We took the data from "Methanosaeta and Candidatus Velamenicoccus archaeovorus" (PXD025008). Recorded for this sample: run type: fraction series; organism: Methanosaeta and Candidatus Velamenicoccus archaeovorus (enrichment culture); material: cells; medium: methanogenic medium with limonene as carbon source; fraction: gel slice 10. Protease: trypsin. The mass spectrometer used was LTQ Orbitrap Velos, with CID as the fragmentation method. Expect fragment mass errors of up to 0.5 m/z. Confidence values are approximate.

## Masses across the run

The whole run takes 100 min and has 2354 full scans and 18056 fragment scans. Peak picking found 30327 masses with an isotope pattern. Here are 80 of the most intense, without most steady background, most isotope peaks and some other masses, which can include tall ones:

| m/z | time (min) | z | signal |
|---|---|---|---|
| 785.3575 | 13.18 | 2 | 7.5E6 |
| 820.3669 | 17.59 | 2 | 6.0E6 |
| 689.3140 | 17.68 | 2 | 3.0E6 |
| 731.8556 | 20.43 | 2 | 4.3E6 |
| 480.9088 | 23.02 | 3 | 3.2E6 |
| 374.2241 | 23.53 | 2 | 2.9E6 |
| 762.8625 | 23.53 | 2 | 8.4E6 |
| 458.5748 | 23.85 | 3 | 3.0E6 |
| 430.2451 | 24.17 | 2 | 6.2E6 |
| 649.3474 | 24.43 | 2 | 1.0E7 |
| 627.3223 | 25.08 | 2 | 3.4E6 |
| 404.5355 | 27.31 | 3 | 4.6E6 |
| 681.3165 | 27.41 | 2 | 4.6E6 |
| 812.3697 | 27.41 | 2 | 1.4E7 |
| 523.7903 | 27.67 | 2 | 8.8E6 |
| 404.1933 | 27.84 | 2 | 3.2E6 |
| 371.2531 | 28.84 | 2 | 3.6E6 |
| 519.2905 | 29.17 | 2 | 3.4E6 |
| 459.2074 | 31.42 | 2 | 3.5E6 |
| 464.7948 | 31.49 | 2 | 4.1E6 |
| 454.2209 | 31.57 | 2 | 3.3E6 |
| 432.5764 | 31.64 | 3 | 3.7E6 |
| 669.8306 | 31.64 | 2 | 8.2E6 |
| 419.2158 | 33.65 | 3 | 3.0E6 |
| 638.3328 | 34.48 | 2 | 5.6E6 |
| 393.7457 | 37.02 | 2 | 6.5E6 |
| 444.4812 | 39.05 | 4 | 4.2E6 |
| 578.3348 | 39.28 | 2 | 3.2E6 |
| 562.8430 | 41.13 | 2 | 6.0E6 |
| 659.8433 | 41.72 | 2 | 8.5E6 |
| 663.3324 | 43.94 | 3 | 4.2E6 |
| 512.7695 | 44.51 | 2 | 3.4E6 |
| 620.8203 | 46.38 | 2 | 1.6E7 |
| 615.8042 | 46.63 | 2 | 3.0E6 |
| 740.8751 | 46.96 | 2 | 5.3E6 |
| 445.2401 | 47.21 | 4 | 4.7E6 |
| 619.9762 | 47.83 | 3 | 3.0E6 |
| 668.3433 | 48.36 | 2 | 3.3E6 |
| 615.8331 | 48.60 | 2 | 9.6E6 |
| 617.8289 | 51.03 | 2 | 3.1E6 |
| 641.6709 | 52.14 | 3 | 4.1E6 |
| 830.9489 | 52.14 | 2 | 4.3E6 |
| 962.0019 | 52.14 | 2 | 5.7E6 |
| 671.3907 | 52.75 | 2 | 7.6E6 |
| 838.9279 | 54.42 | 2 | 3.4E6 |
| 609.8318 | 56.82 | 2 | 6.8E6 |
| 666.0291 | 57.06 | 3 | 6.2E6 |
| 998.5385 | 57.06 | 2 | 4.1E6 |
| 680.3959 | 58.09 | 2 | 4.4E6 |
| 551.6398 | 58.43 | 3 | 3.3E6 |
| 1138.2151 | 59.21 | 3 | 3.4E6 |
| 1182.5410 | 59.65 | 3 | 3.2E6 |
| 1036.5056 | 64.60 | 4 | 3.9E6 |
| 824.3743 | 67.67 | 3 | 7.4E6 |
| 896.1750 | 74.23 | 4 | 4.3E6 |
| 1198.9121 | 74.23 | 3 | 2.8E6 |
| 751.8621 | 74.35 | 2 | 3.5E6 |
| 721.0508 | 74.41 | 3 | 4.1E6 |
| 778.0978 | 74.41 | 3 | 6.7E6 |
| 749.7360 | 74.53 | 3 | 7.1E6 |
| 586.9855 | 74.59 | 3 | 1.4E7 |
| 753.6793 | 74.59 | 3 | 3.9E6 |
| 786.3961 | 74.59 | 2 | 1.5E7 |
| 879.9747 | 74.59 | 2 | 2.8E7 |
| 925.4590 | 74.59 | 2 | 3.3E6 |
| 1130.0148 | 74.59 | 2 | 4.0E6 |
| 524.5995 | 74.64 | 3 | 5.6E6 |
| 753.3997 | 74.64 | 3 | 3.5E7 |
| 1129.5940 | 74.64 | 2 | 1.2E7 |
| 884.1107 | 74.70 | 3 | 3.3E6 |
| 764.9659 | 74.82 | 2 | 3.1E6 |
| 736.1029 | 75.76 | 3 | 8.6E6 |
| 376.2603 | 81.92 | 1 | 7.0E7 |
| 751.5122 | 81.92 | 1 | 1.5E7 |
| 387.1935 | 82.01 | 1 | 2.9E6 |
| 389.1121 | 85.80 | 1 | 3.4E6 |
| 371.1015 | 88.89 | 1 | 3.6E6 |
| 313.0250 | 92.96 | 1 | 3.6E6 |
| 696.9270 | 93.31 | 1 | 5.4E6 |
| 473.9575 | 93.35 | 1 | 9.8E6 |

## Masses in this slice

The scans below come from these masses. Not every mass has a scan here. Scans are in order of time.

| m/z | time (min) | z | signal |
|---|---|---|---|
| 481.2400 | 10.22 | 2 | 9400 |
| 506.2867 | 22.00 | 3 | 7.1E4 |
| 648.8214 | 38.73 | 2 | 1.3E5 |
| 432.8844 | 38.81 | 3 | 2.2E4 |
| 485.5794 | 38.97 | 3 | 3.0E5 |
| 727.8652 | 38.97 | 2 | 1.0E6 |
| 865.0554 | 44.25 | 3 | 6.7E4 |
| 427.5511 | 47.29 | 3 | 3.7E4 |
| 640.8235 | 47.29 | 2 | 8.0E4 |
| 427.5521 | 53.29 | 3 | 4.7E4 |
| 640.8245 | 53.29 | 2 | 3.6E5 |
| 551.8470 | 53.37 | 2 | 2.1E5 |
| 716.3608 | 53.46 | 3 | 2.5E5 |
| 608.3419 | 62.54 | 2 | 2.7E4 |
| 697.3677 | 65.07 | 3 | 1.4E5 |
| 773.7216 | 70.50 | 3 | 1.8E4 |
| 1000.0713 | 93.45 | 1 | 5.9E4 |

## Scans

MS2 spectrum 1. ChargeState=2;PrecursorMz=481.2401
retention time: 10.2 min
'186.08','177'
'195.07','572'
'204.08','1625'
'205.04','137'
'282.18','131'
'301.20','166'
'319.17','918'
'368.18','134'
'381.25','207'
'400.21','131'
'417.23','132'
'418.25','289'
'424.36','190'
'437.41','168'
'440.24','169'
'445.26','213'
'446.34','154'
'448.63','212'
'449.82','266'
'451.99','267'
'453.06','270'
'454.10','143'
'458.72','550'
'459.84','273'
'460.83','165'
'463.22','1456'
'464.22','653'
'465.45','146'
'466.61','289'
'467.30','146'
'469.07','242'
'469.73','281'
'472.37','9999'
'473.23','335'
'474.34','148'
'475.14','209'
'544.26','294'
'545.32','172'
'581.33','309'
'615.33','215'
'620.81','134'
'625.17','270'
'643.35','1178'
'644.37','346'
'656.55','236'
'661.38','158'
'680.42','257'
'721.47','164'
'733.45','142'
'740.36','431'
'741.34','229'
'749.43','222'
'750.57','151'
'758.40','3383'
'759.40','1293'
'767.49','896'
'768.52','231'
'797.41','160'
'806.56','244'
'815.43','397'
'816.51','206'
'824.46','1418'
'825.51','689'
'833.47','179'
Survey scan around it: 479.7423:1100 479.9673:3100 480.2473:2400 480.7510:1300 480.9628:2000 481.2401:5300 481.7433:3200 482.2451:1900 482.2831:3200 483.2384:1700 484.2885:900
Ranked matches:
  HGSVYVN(+0.98)GK (99%)
Peaks accounted for:
m/z 204.08: y2
m/z 319.17: y3
m/z 418.25: y4
m/z 581.33: y5
m/z 680.42: y6
m/z 767.49: y7
m/z 824.46: y8
m/z 195.07: b2
m/z 381.25: b4
m/z 544.26: b5
m/z 643.35: b6
m/z 758.40: b7
m/z 815.43: b8
m/z 749.43: y7-H2O
m/z 740.36: b7-H2O
m/z 615.33: a6
m/z 472.37: precursor-H2O++
m/z 644.37: b6 M+1
m/z 759.40: b7 M+1
m/z 768.52: y7 M+1
m/z 816.51: b8 M+1
m/z 825.51: y8 M+1

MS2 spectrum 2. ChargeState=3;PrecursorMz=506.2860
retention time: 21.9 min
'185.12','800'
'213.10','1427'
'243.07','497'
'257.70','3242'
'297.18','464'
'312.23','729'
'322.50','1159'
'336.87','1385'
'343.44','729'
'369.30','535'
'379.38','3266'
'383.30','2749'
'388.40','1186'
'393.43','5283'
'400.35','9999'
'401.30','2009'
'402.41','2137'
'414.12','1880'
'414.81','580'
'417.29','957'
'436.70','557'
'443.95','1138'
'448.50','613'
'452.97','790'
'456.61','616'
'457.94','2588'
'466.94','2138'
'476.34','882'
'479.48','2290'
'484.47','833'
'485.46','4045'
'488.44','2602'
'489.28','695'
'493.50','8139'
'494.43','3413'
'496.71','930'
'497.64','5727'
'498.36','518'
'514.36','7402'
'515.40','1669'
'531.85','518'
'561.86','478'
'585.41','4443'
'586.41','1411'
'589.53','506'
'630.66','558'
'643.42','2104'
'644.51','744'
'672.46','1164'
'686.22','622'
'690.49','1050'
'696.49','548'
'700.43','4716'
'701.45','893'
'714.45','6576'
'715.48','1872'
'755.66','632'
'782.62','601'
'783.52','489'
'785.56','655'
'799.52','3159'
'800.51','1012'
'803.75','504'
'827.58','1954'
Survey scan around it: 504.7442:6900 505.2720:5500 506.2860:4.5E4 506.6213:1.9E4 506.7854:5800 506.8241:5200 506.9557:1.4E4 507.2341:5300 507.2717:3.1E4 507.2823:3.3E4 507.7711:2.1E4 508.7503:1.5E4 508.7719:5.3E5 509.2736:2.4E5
Ranked matches:
  EKHVPVIEAPAQAK (99%)
Peaks accounted for:
m/z 417.29: y4
m/z 514.36: y5
m/z 257.70: y5++
m/z 585.41: y6
m/z 714.45: y7
m/z 827.58: y8
m/z 561.86: y11++
m/z 630.66: y12++
m/z 690.49: b6
m/z 402.41: b7++
m/z 466.94: b8++
m/z 476.34: b4-H2O
m/z 672.46: b6-H2O
m/z 785.56: b7-H2O
m/z 393.43: b7-H2O++
m/z 493.50: b9-H2O++
m/z 515.40: y5 M+1
m/z 715.48: y7 M+1

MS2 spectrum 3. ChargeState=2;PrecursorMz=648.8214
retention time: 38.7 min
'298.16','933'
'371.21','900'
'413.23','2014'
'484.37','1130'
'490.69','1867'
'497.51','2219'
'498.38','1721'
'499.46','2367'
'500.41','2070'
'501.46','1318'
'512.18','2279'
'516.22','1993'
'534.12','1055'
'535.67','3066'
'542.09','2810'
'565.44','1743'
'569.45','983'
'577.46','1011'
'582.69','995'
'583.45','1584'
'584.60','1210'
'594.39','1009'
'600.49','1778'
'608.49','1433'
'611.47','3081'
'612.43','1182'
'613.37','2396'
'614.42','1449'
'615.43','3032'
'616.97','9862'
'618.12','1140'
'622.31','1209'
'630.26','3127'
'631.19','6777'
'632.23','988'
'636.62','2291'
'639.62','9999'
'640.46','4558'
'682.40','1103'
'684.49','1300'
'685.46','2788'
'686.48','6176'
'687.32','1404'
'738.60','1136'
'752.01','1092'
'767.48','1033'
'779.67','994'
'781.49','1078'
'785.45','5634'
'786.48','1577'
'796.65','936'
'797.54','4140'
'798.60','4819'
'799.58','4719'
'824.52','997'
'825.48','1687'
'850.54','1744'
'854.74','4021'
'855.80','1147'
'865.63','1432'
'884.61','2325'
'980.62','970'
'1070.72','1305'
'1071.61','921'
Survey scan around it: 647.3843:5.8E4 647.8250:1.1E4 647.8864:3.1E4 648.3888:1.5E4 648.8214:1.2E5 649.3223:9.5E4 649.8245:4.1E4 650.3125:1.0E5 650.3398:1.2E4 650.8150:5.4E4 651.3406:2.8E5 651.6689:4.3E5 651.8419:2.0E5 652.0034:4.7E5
Ranked matches:
  PEADVVAVM(+15.99)GHR (99%)
Peaks accounted for:
m/z 516.22: y4
m/z 615.43: y5
m/z 686.48: y6
m/z 785.45: y7
m/z 884.61: y8
m/z 1070.72: y10
m/z 535.67: y10++
m/z 600.49: y11++
m/z 298.16: b3
m/z 413.23: b4
m/z 512.18: b5
m/z 611.47: b6
m/z 682.40: b7
m/z 781.49: b8
m/z 484.37: a5
m/z 639.62: precursor-H2O++
m/z 612.43: b6 M+1
m/z 687.32: y6 M+1
m/z 786.48: y7 M+1
m/z 1071.61: y10 M+1

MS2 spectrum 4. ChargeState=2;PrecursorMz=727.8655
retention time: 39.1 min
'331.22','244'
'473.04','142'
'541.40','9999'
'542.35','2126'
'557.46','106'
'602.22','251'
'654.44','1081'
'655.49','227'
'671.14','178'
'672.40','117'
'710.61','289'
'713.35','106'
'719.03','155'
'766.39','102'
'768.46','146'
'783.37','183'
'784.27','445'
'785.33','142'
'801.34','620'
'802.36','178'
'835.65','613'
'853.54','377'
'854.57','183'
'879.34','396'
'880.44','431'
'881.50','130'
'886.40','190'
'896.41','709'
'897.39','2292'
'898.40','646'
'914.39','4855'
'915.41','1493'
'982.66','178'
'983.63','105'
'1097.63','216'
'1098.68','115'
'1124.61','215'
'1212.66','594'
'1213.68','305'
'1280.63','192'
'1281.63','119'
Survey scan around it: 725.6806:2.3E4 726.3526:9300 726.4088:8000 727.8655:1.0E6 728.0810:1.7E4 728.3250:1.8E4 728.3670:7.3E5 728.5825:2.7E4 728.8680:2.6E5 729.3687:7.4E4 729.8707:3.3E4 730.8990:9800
Ranked matches:
  NQDDEQAIPLGVR (99%)
Peaks accounted for:
m/z 331.22: y3
m/z 541.40: y5
m/z 654.44: y6
m/z 853.54: y8
m/z 1097.63: y10
m/z 1212.66: y11
m/z 602.22: b5
m/z 801.34: b7
m/z 914.39: b8
m/z 1124.61: b10
m/z 1280.63: b12
m/z 784.27: b7-NH3
m/z 896.41: b8-H2O
m/z 897.39: b8-NH3
m/z 542.35: y5 M+1
m/z 655.49: y6 M+1
m/z 785.33: b7-NH3 M+1
m/z 802.36: b7 M+1
m/z 854.57: y8 M+1
m/z 898.40: b8-NH3 M+1
m/z 915.41: b8 M+1
m/z 1098.68: y10 M+1
m/z 1213.68: y11 M+1
m/z 1281.63: b12 M+1

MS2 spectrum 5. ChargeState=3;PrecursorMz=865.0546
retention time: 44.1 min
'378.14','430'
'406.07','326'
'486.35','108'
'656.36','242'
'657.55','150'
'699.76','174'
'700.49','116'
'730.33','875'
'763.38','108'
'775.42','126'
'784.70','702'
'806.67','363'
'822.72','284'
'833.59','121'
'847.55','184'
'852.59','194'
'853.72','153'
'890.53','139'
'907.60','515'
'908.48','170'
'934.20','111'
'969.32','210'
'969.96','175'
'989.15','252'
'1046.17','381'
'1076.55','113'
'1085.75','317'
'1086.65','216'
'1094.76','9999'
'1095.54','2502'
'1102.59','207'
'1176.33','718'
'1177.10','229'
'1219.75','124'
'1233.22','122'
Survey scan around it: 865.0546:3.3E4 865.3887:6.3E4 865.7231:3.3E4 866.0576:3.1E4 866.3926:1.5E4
Ranked matches:
  GANYPNYAMNVGHQGEYAGITSAAH (99%)
Peaks accounted for:
m/z 656.36: y7
m/z 806.67: y16++
m/z 907.60: y18++
m/z 1094.76: y21++
m/z 730.33: y21+++
m/z 1176.33: y22++
m/z 784.70: y22+++
m/z 406.07: b4
m/z 969.32: b18++
m/z 378.14: a4

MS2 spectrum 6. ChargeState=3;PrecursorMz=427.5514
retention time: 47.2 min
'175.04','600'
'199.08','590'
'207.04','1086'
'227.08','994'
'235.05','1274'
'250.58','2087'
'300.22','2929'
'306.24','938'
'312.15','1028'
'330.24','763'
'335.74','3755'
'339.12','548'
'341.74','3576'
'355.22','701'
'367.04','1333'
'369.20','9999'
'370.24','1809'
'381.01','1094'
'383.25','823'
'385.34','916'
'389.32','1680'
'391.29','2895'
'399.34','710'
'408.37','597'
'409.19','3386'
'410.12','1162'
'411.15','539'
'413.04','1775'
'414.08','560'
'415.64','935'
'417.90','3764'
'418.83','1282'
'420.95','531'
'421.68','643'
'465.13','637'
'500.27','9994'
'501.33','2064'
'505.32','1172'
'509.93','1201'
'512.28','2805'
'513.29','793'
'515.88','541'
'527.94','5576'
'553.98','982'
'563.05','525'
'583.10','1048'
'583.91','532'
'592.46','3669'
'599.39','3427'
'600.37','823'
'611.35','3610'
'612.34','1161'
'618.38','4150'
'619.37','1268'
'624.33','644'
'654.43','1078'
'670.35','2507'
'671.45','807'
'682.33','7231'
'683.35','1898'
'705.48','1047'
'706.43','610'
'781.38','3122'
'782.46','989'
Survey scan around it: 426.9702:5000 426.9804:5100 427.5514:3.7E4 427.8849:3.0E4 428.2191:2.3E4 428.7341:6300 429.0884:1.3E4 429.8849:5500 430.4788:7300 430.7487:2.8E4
Compared with scan 3, the neutral mass is about 16.00 Da lighter. The peaks in common include scan 3's b5, b6, b7 and b8. Moved by the same mass, divided by the ion's charge: that scan's y4 to 500.27, y5 to 599.39, y6 to 670.35, y10++ to 527.94, y11++ to 592.46.
Ranked matches:
  PEADVVAVMGHR (99%)
Peaks accounted for:
m/z 175.04: y1
m/z 312.15: y2
m/z 369.20: y3
m/z 500.27: y4
m/z 250.58: y4++
m/z 599.39: y5
m/z 300.22: y5++
m/z 670.35: y6
m/z 335.74: y6++
m/z 385.34: y7++
m/z 527.94: y10++
m/z 592.46: y11++
m/z 227.08: b2
m/z 512.28: b5
m/z 611.35: b6
m/z 306.24: b6++
m/z 682.33: b7
m/z 341.74: b7++
m/z 781.38: b8
m/z 391.29: b8++
m/z 553.98: b11++
m/z 199.08: a2
m/z 370.24: y3 M+1
m/z 501.33: y4 M+1
m/z 513.29: b5 M+1
m/z 600.37: y5 M+1
m/z 612.34: b6 M+1
m/z 671.45: y6 M+1
m/z 683.35: b7 M+1
m/z 782.46: b8 M+1

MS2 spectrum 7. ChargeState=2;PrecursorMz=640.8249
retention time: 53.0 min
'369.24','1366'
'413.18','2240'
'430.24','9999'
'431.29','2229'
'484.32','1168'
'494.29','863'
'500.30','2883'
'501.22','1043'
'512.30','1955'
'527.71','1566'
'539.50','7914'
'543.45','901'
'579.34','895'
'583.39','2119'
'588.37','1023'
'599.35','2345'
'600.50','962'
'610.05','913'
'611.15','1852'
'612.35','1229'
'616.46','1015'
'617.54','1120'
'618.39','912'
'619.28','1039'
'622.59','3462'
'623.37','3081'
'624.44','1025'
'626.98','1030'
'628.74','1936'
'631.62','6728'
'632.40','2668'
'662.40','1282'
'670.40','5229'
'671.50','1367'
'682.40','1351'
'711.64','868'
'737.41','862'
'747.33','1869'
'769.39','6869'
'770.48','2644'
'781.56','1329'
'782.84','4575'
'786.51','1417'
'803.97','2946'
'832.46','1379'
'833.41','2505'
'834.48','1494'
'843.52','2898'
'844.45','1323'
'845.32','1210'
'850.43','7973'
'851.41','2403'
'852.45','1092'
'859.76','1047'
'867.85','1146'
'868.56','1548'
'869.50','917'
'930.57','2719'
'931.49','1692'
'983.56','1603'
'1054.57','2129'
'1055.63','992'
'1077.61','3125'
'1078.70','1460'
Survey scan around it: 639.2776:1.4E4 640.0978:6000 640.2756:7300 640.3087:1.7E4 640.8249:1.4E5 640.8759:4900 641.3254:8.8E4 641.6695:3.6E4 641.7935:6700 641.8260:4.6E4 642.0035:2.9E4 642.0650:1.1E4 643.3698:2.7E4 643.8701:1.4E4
The same neutral mass as scan 6, at another charge, but 6 min later. Recurring here: that scan's b5, b7, y3, y4, y5 and y6.
Ranked matches:
  PEADVVAVMGHR (99%)
Peaks accounted for:
m/z 369.24: y3
m/z 500.30: y4
m/z 599.35: y5
m/z 670.40: y6
m/z 769.39: y7
m/z 868.56: y8
m/z 983.56: y9
m/z 1054.57: y10
m/z 413.18: b4
m/z 512.30: b5
m/z 682.40: b7
m/z 494.29: b5-H2O
m/z 484.32: a5
m/z 631.62: precursor-H2O++
m/z 501.22: y4 M+1
m/z 600.50: y5 M+1
m/z 671.50: y6 M+1
m/z 770.48: y7 M+1
m/z 869.50: y8 M+1
m/z 1055.63: y10 M+1

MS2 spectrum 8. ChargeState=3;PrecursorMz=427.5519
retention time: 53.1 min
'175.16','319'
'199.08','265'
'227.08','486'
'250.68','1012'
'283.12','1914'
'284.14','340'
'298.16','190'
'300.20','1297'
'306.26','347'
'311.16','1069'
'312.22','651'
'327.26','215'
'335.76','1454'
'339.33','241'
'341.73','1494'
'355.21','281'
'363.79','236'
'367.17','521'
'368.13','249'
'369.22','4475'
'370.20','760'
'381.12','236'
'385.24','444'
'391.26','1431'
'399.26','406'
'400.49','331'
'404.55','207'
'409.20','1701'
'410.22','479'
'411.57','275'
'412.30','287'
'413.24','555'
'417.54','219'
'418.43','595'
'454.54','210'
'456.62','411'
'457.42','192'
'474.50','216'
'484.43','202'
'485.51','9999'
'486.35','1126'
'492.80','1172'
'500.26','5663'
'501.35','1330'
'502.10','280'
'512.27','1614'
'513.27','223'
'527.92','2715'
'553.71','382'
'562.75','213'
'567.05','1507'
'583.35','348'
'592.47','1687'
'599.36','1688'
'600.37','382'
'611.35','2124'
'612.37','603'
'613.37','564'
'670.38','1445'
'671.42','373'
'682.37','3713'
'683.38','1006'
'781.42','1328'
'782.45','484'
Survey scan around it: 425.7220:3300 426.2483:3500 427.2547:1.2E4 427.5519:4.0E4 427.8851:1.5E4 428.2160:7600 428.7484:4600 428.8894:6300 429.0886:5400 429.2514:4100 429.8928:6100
Same neutral mass as scan 7, in a different charge state and at about the same time. Shared peaks include that scan's b4, b5, b7, y3, y4, y5 and y6.
Ranked matches:
  PEADVVAVMGHR (99%)
Peaks accounted for:
m/z 175.16: y1
m/z 369.22: y3
m/z 500.26: y4
m/z 250.68: y4++
m/z 599.36: y5
m/z 300.20: y5++
m/z 670.38: y6
m/z 335.76: y6++
m/z 527.92: y10++
m/z 592.47: y11++
m/z 227.08: b2
m/z 298.16: b3
m/z 413.24: b4
m/z 512.27: b5
m/z 611.35: b6
m/z 682.37: b7
m/z 341.73: b7++
m/z 781.42: b8
m/z 391.26: b8++
m/z 485.51: b10++
m/z 370.20: y3 M+1
m/z 501.35: y4 M+1
m/z 513.27: b5 M+1
m/z 600.37: y5 M+1
m/z 612.37: b6 M+1
m/z 671.42: y6 M+1
m/z 683.38: b7 M+1
m/z 782.45: b8 M+1

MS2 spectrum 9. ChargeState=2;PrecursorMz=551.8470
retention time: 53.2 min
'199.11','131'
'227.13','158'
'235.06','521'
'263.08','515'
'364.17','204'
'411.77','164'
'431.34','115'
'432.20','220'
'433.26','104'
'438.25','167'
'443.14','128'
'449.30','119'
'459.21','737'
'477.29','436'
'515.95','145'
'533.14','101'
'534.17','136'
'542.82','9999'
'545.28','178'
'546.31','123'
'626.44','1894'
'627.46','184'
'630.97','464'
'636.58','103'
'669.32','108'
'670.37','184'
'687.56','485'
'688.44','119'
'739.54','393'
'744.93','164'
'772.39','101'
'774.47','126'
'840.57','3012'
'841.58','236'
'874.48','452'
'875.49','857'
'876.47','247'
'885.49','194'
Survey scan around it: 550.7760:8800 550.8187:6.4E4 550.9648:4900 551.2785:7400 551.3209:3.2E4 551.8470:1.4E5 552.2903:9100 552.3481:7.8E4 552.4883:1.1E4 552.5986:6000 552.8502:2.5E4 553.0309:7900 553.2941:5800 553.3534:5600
Ranked matches:
  VYTIPLGIVK (80%)
  other (20%)
Peaks accounted for:
m/z 626.44: y6
m/z 739.54: y7
m/z 840.57: y8
m/z 263.08: b2
m/z 364.17: b3
m/z 477.29: b4
m/z 687.56: b6
m/z 459.21: b4-H2O
m/z 235.06: a2
m/z 542.82: precursor-H2O++
m/z 627.46: y6 M+1
m/z 688.44: b6 M+1
m/z 841.58: y8 M+1

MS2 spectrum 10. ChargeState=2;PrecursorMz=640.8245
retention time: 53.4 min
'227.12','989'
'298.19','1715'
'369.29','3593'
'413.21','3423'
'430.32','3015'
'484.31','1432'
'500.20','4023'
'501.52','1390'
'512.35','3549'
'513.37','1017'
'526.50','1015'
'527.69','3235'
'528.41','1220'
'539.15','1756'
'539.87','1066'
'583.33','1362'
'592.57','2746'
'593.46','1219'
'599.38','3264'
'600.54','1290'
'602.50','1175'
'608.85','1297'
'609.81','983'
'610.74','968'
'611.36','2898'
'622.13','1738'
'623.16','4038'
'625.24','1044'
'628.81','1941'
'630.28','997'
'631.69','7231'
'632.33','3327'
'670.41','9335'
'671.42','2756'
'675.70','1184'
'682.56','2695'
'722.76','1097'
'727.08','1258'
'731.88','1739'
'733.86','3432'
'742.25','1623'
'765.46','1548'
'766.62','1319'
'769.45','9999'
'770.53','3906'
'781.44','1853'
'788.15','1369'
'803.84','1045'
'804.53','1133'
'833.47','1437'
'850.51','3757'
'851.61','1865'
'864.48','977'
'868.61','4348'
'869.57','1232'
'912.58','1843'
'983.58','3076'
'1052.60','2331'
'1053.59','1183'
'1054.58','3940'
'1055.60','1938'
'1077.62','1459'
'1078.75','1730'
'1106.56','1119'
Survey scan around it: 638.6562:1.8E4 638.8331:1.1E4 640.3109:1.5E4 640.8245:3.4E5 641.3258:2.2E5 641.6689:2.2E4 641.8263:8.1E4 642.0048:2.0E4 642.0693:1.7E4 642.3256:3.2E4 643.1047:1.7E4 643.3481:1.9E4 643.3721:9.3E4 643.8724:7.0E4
The same neutral mass as scan 8, in a different charge state and at about the same time. Recurring here: that scan's b6, b8, y3, y4, y5, y6, y10++ and y11++.
Ranked matches:
  PEADVVAVMGHR (99%)
Peaks accounted for:
m/z 369.29: y3
m/z 500.20: y4
m/z 599.38: y5
m/z 670.41: y6
m/z 769.45: y7
m/z 868.61: y8
m/z 983.58: y9
m/z 1054.58: y10
m/z 527.69: y10++
m/z 592.57: y11++
m/z 227.12: b2
m/z 298.19: b3
m/z 413.21: b4
m/z 512.35: b5
m/z 611.36: b6
m/z 781.44: b8
m/z 912.58: b9
m/z 1106.56: b11
m/z 484.31: a5
m/z 583.33: a6 or y11-H2O++
m/z 631.69: precursor-H2O++
m/z 513.37: b5 M+1
m/z 600.54: y5 M+1
m/z 671.42: y6 M+1
m/z 770.53: y7 M+1
m/z 869.57: y8 M+1
m/z 1055.60: y10 M+1

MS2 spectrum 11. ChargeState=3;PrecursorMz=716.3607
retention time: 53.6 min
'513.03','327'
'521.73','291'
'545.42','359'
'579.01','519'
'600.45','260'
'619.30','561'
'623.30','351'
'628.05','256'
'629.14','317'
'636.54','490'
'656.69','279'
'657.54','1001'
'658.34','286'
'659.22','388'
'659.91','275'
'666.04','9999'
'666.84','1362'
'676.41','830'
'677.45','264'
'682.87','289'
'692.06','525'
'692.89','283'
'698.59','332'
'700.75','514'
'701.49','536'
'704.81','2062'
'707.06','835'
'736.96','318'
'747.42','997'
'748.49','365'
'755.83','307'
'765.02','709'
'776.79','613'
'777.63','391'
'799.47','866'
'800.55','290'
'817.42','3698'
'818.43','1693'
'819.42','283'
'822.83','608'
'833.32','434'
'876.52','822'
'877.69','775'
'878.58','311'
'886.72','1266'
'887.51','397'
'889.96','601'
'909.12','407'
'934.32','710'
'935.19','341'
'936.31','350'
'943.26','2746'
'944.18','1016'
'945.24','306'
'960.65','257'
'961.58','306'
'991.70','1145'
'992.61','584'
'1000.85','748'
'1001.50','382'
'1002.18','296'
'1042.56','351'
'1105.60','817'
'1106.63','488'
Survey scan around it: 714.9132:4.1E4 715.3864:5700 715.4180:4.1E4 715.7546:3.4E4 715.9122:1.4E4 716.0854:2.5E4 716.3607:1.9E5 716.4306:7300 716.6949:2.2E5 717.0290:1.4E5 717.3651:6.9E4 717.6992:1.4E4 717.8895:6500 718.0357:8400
Ranked matches:
  FDLKDPTPQNDEAMTIAIK (99%)
Peaks accounted for:
m/z 545.42: y5
m/z 676.41: y6
m/z 747.42: y7
m/z 876.52: y8
m/z 1105.60: y10
m/z 666.04: y12++
m/z 886.72: y16++
m/z 943.26: y17++
m/z 619.30: b5
m/z 817.42: b7
m/z 1042.56: b9
m/z 521.73: b9++
m/z 799.47: b7-H2O
m/z 677.45: y6 M+1
m/z 748.49: y7 M+1
m/z 800.55: b7-H2O M+1
m/z 818.43: b7 M+1
m/z 1106.63: y10 M+1

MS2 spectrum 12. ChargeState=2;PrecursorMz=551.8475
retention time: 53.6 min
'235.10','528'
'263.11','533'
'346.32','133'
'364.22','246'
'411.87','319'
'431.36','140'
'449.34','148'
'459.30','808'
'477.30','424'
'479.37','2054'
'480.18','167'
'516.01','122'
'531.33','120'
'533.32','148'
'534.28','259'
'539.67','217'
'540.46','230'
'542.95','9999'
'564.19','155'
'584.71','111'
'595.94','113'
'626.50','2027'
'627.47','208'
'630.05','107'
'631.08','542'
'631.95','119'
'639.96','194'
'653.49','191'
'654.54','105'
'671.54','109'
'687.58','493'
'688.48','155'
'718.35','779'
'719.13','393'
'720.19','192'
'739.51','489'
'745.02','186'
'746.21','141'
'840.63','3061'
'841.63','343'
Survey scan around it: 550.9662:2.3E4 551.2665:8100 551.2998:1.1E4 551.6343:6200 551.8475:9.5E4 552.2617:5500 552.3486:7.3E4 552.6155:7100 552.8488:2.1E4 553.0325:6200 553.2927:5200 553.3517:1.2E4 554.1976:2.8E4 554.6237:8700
Ranked matches:
  VYTIPLGIVK (70%)
  other (30%)
Peaks accounted for:
m/z 626.50: y6
m/z 739.51: y7
m/z 840.63: y8
m/z 263.11: b2
m/z 364.22: b3
m/z 477.30: b4
m/z 687.58: b6
m/z 411.87: y8-H2O++
m/z 459.30: b4-H2O
m/z 235.10: a2
m/z 542.95: precursor-H2O++
m/z 627.47: y6 M+1
m/z 688.48: b6 M+1
m/z 841.63: y8 M+1

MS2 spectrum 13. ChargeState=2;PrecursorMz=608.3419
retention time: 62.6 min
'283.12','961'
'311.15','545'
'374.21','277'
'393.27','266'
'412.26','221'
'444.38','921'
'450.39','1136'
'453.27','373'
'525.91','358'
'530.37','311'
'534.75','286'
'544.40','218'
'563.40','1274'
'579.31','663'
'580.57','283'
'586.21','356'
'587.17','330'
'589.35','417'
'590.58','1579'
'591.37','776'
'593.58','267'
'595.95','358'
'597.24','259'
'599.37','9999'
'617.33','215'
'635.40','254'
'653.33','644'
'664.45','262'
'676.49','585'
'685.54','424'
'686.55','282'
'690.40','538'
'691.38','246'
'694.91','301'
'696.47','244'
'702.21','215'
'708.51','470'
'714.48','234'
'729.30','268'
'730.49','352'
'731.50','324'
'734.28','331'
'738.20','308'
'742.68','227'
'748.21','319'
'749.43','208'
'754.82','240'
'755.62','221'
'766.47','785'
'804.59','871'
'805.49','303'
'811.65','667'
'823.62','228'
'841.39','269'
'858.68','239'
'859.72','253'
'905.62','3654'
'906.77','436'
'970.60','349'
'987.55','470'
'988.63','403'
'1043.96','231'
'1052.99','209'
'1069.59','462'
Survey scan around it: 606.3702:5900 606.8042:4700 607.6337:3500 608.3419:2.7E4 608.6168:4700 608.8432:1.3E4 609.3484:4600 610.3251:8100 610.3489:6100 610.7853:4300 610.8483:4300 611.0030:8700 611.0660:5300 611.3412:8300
Ranked matches:
  FYTQILGFVK (99%)
Peaks accounted for:
m/z 393.27: y3
m/z 450.39: y4
m/z 563.40: y5
m/z 676.49: y6
m/z 804.59: y7
m/z 905.62: y8
m/z 311.15: b2
m/z 412.26: b3
m/z 653.33: b5
m/z 766.47: b6
m/z 823.62: b7
m/z 970.60: b8
m/z 1069.59: b9
m/z 444.38: y8-H2O++
m/z 635.40: b5-H2O
m/z 283.12: a2
m/z 599.37: precursor-H2O++
m/z 906.77: y8 M+1

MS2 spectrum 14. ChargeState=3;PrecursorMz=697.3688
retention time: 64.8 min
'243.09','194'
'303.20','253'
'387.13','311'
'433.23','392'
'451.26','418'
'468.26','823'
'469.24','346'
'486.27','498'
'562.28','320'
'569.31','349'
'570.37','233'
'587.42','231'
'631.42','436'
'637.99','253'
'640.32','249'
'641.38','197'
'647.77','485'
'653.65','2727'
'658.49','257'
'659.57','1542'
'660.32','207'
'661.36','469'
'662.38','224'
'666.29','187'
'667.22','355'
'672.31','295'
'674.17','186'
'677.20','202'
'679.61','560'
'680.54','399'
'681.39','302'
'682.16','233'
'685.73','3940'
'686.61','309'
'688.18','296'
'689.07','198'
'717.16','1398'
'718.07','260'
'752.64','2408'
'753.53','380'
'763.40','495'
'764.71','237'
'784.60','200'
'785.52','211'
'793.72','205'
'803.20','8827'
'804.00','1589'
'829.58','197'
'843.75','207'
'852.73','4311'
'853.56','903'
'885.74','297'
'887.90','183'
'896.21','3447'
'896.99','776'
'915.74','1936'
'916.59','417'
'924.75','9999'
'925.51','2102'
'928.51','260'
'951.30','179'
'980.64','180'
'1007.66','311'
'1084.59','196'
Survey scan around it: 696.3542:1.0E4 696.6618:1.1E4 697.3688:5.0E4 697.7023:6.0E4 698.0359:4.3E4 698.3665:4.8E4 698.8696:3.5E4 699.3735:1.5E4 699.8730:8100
Ranked matches:
  GGQGSVTAAEIIAVAAFEDKR (99%)
Peaks accounted for:
m/z 303.20: y2
m/z 717.16: y13++
m/z 752.64: y14++
m/z 803.20: y15++
m/z 852.73: y16++
m/z 896.21: y17++
m/z 924.75: y18++
m/z 659.57: y19+++
m/z 243.09: b3
m/z 387.13: b5
m/z 587.42: b7
m/z 658.49: b8
m/z 1084.59: b12
m/z 915.74: y18-H2O++
m/z 640.32: b8-H2O
m/z 468.26: b6-H2O or y8++

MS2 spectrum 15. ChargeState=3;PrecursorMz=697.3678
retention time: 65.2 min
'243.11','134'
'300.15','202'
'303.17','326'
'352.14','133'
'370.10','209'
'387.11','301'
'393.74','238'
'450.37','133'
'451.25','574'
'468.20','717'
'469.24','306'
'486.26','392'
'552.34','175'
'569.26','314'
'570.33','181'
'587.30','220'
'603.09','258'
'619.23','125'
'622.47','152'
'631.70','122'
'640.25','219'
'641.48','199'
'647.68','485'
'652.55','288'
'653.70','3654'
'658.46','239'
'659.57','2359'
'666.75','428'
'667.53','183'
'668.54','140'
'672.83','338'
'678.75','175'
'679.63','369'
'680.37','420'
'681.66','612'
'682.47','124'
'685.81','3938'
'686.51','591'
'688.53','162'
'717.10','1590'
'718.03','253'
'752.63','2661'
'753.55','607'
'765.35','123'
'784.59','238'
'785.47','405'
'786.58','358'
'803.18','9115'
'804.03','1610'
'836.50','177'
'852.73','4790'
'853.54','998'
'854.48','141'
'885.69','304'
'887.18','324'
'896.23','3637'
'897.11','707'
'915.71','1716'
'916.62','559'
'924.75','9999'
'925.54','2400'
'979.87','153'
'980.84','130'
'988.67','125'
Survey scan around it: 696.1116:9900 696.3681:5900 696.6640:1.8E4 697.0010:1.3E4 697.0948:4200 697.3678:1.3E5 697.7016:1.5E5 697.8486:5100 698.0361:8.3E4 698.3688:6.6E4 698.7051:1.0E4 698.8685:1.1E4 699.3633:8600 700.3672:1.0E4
The same precursor as scan 14 and at about the same time. Shared peaks include scan 14's y2, y13++, y14++, y15++, y16++, y17++, y18++ and y19+++.
Ranked matches:
  GGQGSVTAAEIIAVAAFEDKR (99%)
Peaks accounted for:
m/z 303.17: y2
m/z 681.66: y12++
m/z 717.10: y13++
m/z 752.63: y14++
m/z 803.18: y15++
m/z 852.73: y16++
m/z 896.23: y17++
m/z 924.75: y18++
m/z 659.57: y19+++
m/z 300.15: b4
m/z 387.11: b5
m/z 587.30: b7
m/z 658.46: b8
m/z 915.71: y18-H2O++
m/z 370.10: b5-NH3
m/z 640.25: b8-H2O

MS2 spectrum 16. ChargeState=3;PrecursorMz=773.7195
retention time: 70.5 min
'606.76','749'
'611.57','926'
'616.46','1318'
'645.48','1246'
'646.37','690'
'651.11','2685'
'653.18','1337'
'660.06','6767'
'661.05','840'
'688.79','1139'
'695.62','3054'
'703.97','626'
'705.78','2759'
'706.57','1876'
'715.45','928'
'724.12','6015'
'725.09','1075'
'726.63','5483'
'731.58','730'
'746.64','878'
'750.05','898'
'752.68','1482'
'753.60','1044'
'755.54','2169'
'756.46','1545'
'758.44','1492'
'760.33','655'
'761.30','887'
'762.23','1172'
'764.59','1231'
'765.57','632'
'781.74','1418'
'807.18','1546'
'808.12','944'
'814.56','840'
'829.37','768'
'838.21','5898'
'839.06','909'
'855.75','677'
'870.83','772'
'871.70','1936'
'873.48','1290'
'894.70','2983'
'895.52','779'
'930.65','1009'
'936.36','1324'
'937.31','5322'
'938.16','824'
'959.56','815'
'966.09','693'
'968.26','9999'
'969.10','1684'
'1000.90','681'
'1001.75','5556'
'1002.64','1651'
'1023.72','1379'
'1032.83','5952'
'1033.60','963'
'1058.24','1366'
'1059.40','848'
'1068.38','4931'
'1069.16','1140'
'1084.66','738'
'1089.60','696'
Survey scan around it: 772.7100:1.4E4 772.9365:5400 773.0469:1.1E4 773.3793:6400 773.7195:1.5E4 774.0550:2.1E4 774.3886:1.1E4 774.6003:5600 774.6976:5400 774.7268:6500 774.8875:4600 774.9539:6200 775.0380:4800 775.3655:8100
Ranked matches:
  AAIEM(+15.99)LLDGAPHGNVYSFLER (99%)
Peaks accounted for:
m/z 814.56: y6
m/z 1084.66: y9
m/z 611.57: y10++
m/z 660.06: y11++
m/z 695.62: y12++
m/z 724.12: y13++
m/z 781.74: y14++
m/z 838.21: y15++
m/z 894.70: y16++
m/z 968.26: y17++
m/z 1032.83: y18++
m/z 726.63: y19+++
m/z 645.48: b6
m/z 758.44: b7
m/z 873.48: b8
m/z 703.97: b14++
m/z 646.37: b6 M+1

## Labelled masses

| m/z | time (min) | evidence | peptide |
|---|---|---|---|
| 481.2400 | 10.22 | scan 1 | HGSVYVN(+0.98)GK |
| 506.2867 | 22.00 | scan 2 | EKHVPVIEAPAQAK |
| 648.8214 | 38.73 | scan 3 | PEADVVAVM(+15.99)GHR |
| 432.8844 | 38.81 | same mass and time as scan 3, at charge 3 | PEADVVAVM(+15.99)GHR |
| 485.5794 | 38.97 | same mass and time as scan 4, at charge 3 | NQDDEQAIPLGVR |
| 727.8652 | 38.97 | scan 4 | NQDDEQAIPLGVR |
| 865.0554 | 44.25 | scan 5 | GANYPNYAMNVGHQGEYAGITSAAH |
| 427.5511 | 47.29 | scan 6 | PEADVVAVMGHR |
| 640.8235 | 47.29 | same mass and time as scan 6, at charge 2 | PEADVVAVMGHR |
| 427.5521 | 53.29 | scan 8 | PEADVVAVMGHR |
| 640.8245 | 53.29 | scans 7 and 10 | PEADVVAVMGHR |
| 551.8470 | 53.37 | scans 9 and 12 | VYTIPLGIVK (uncertain) |
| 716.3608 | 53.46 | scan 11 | FDLKDPTPQNDEAMTIAIK |
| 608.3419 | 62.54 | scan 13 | FYTQILGFVK |
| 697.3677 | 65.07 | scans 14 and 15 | GGQGSVTAAEIIAVAAFEDKR |
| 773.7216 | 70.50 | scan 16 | AAIEM(+15.99)LLDGAPHGNVYSFLER |
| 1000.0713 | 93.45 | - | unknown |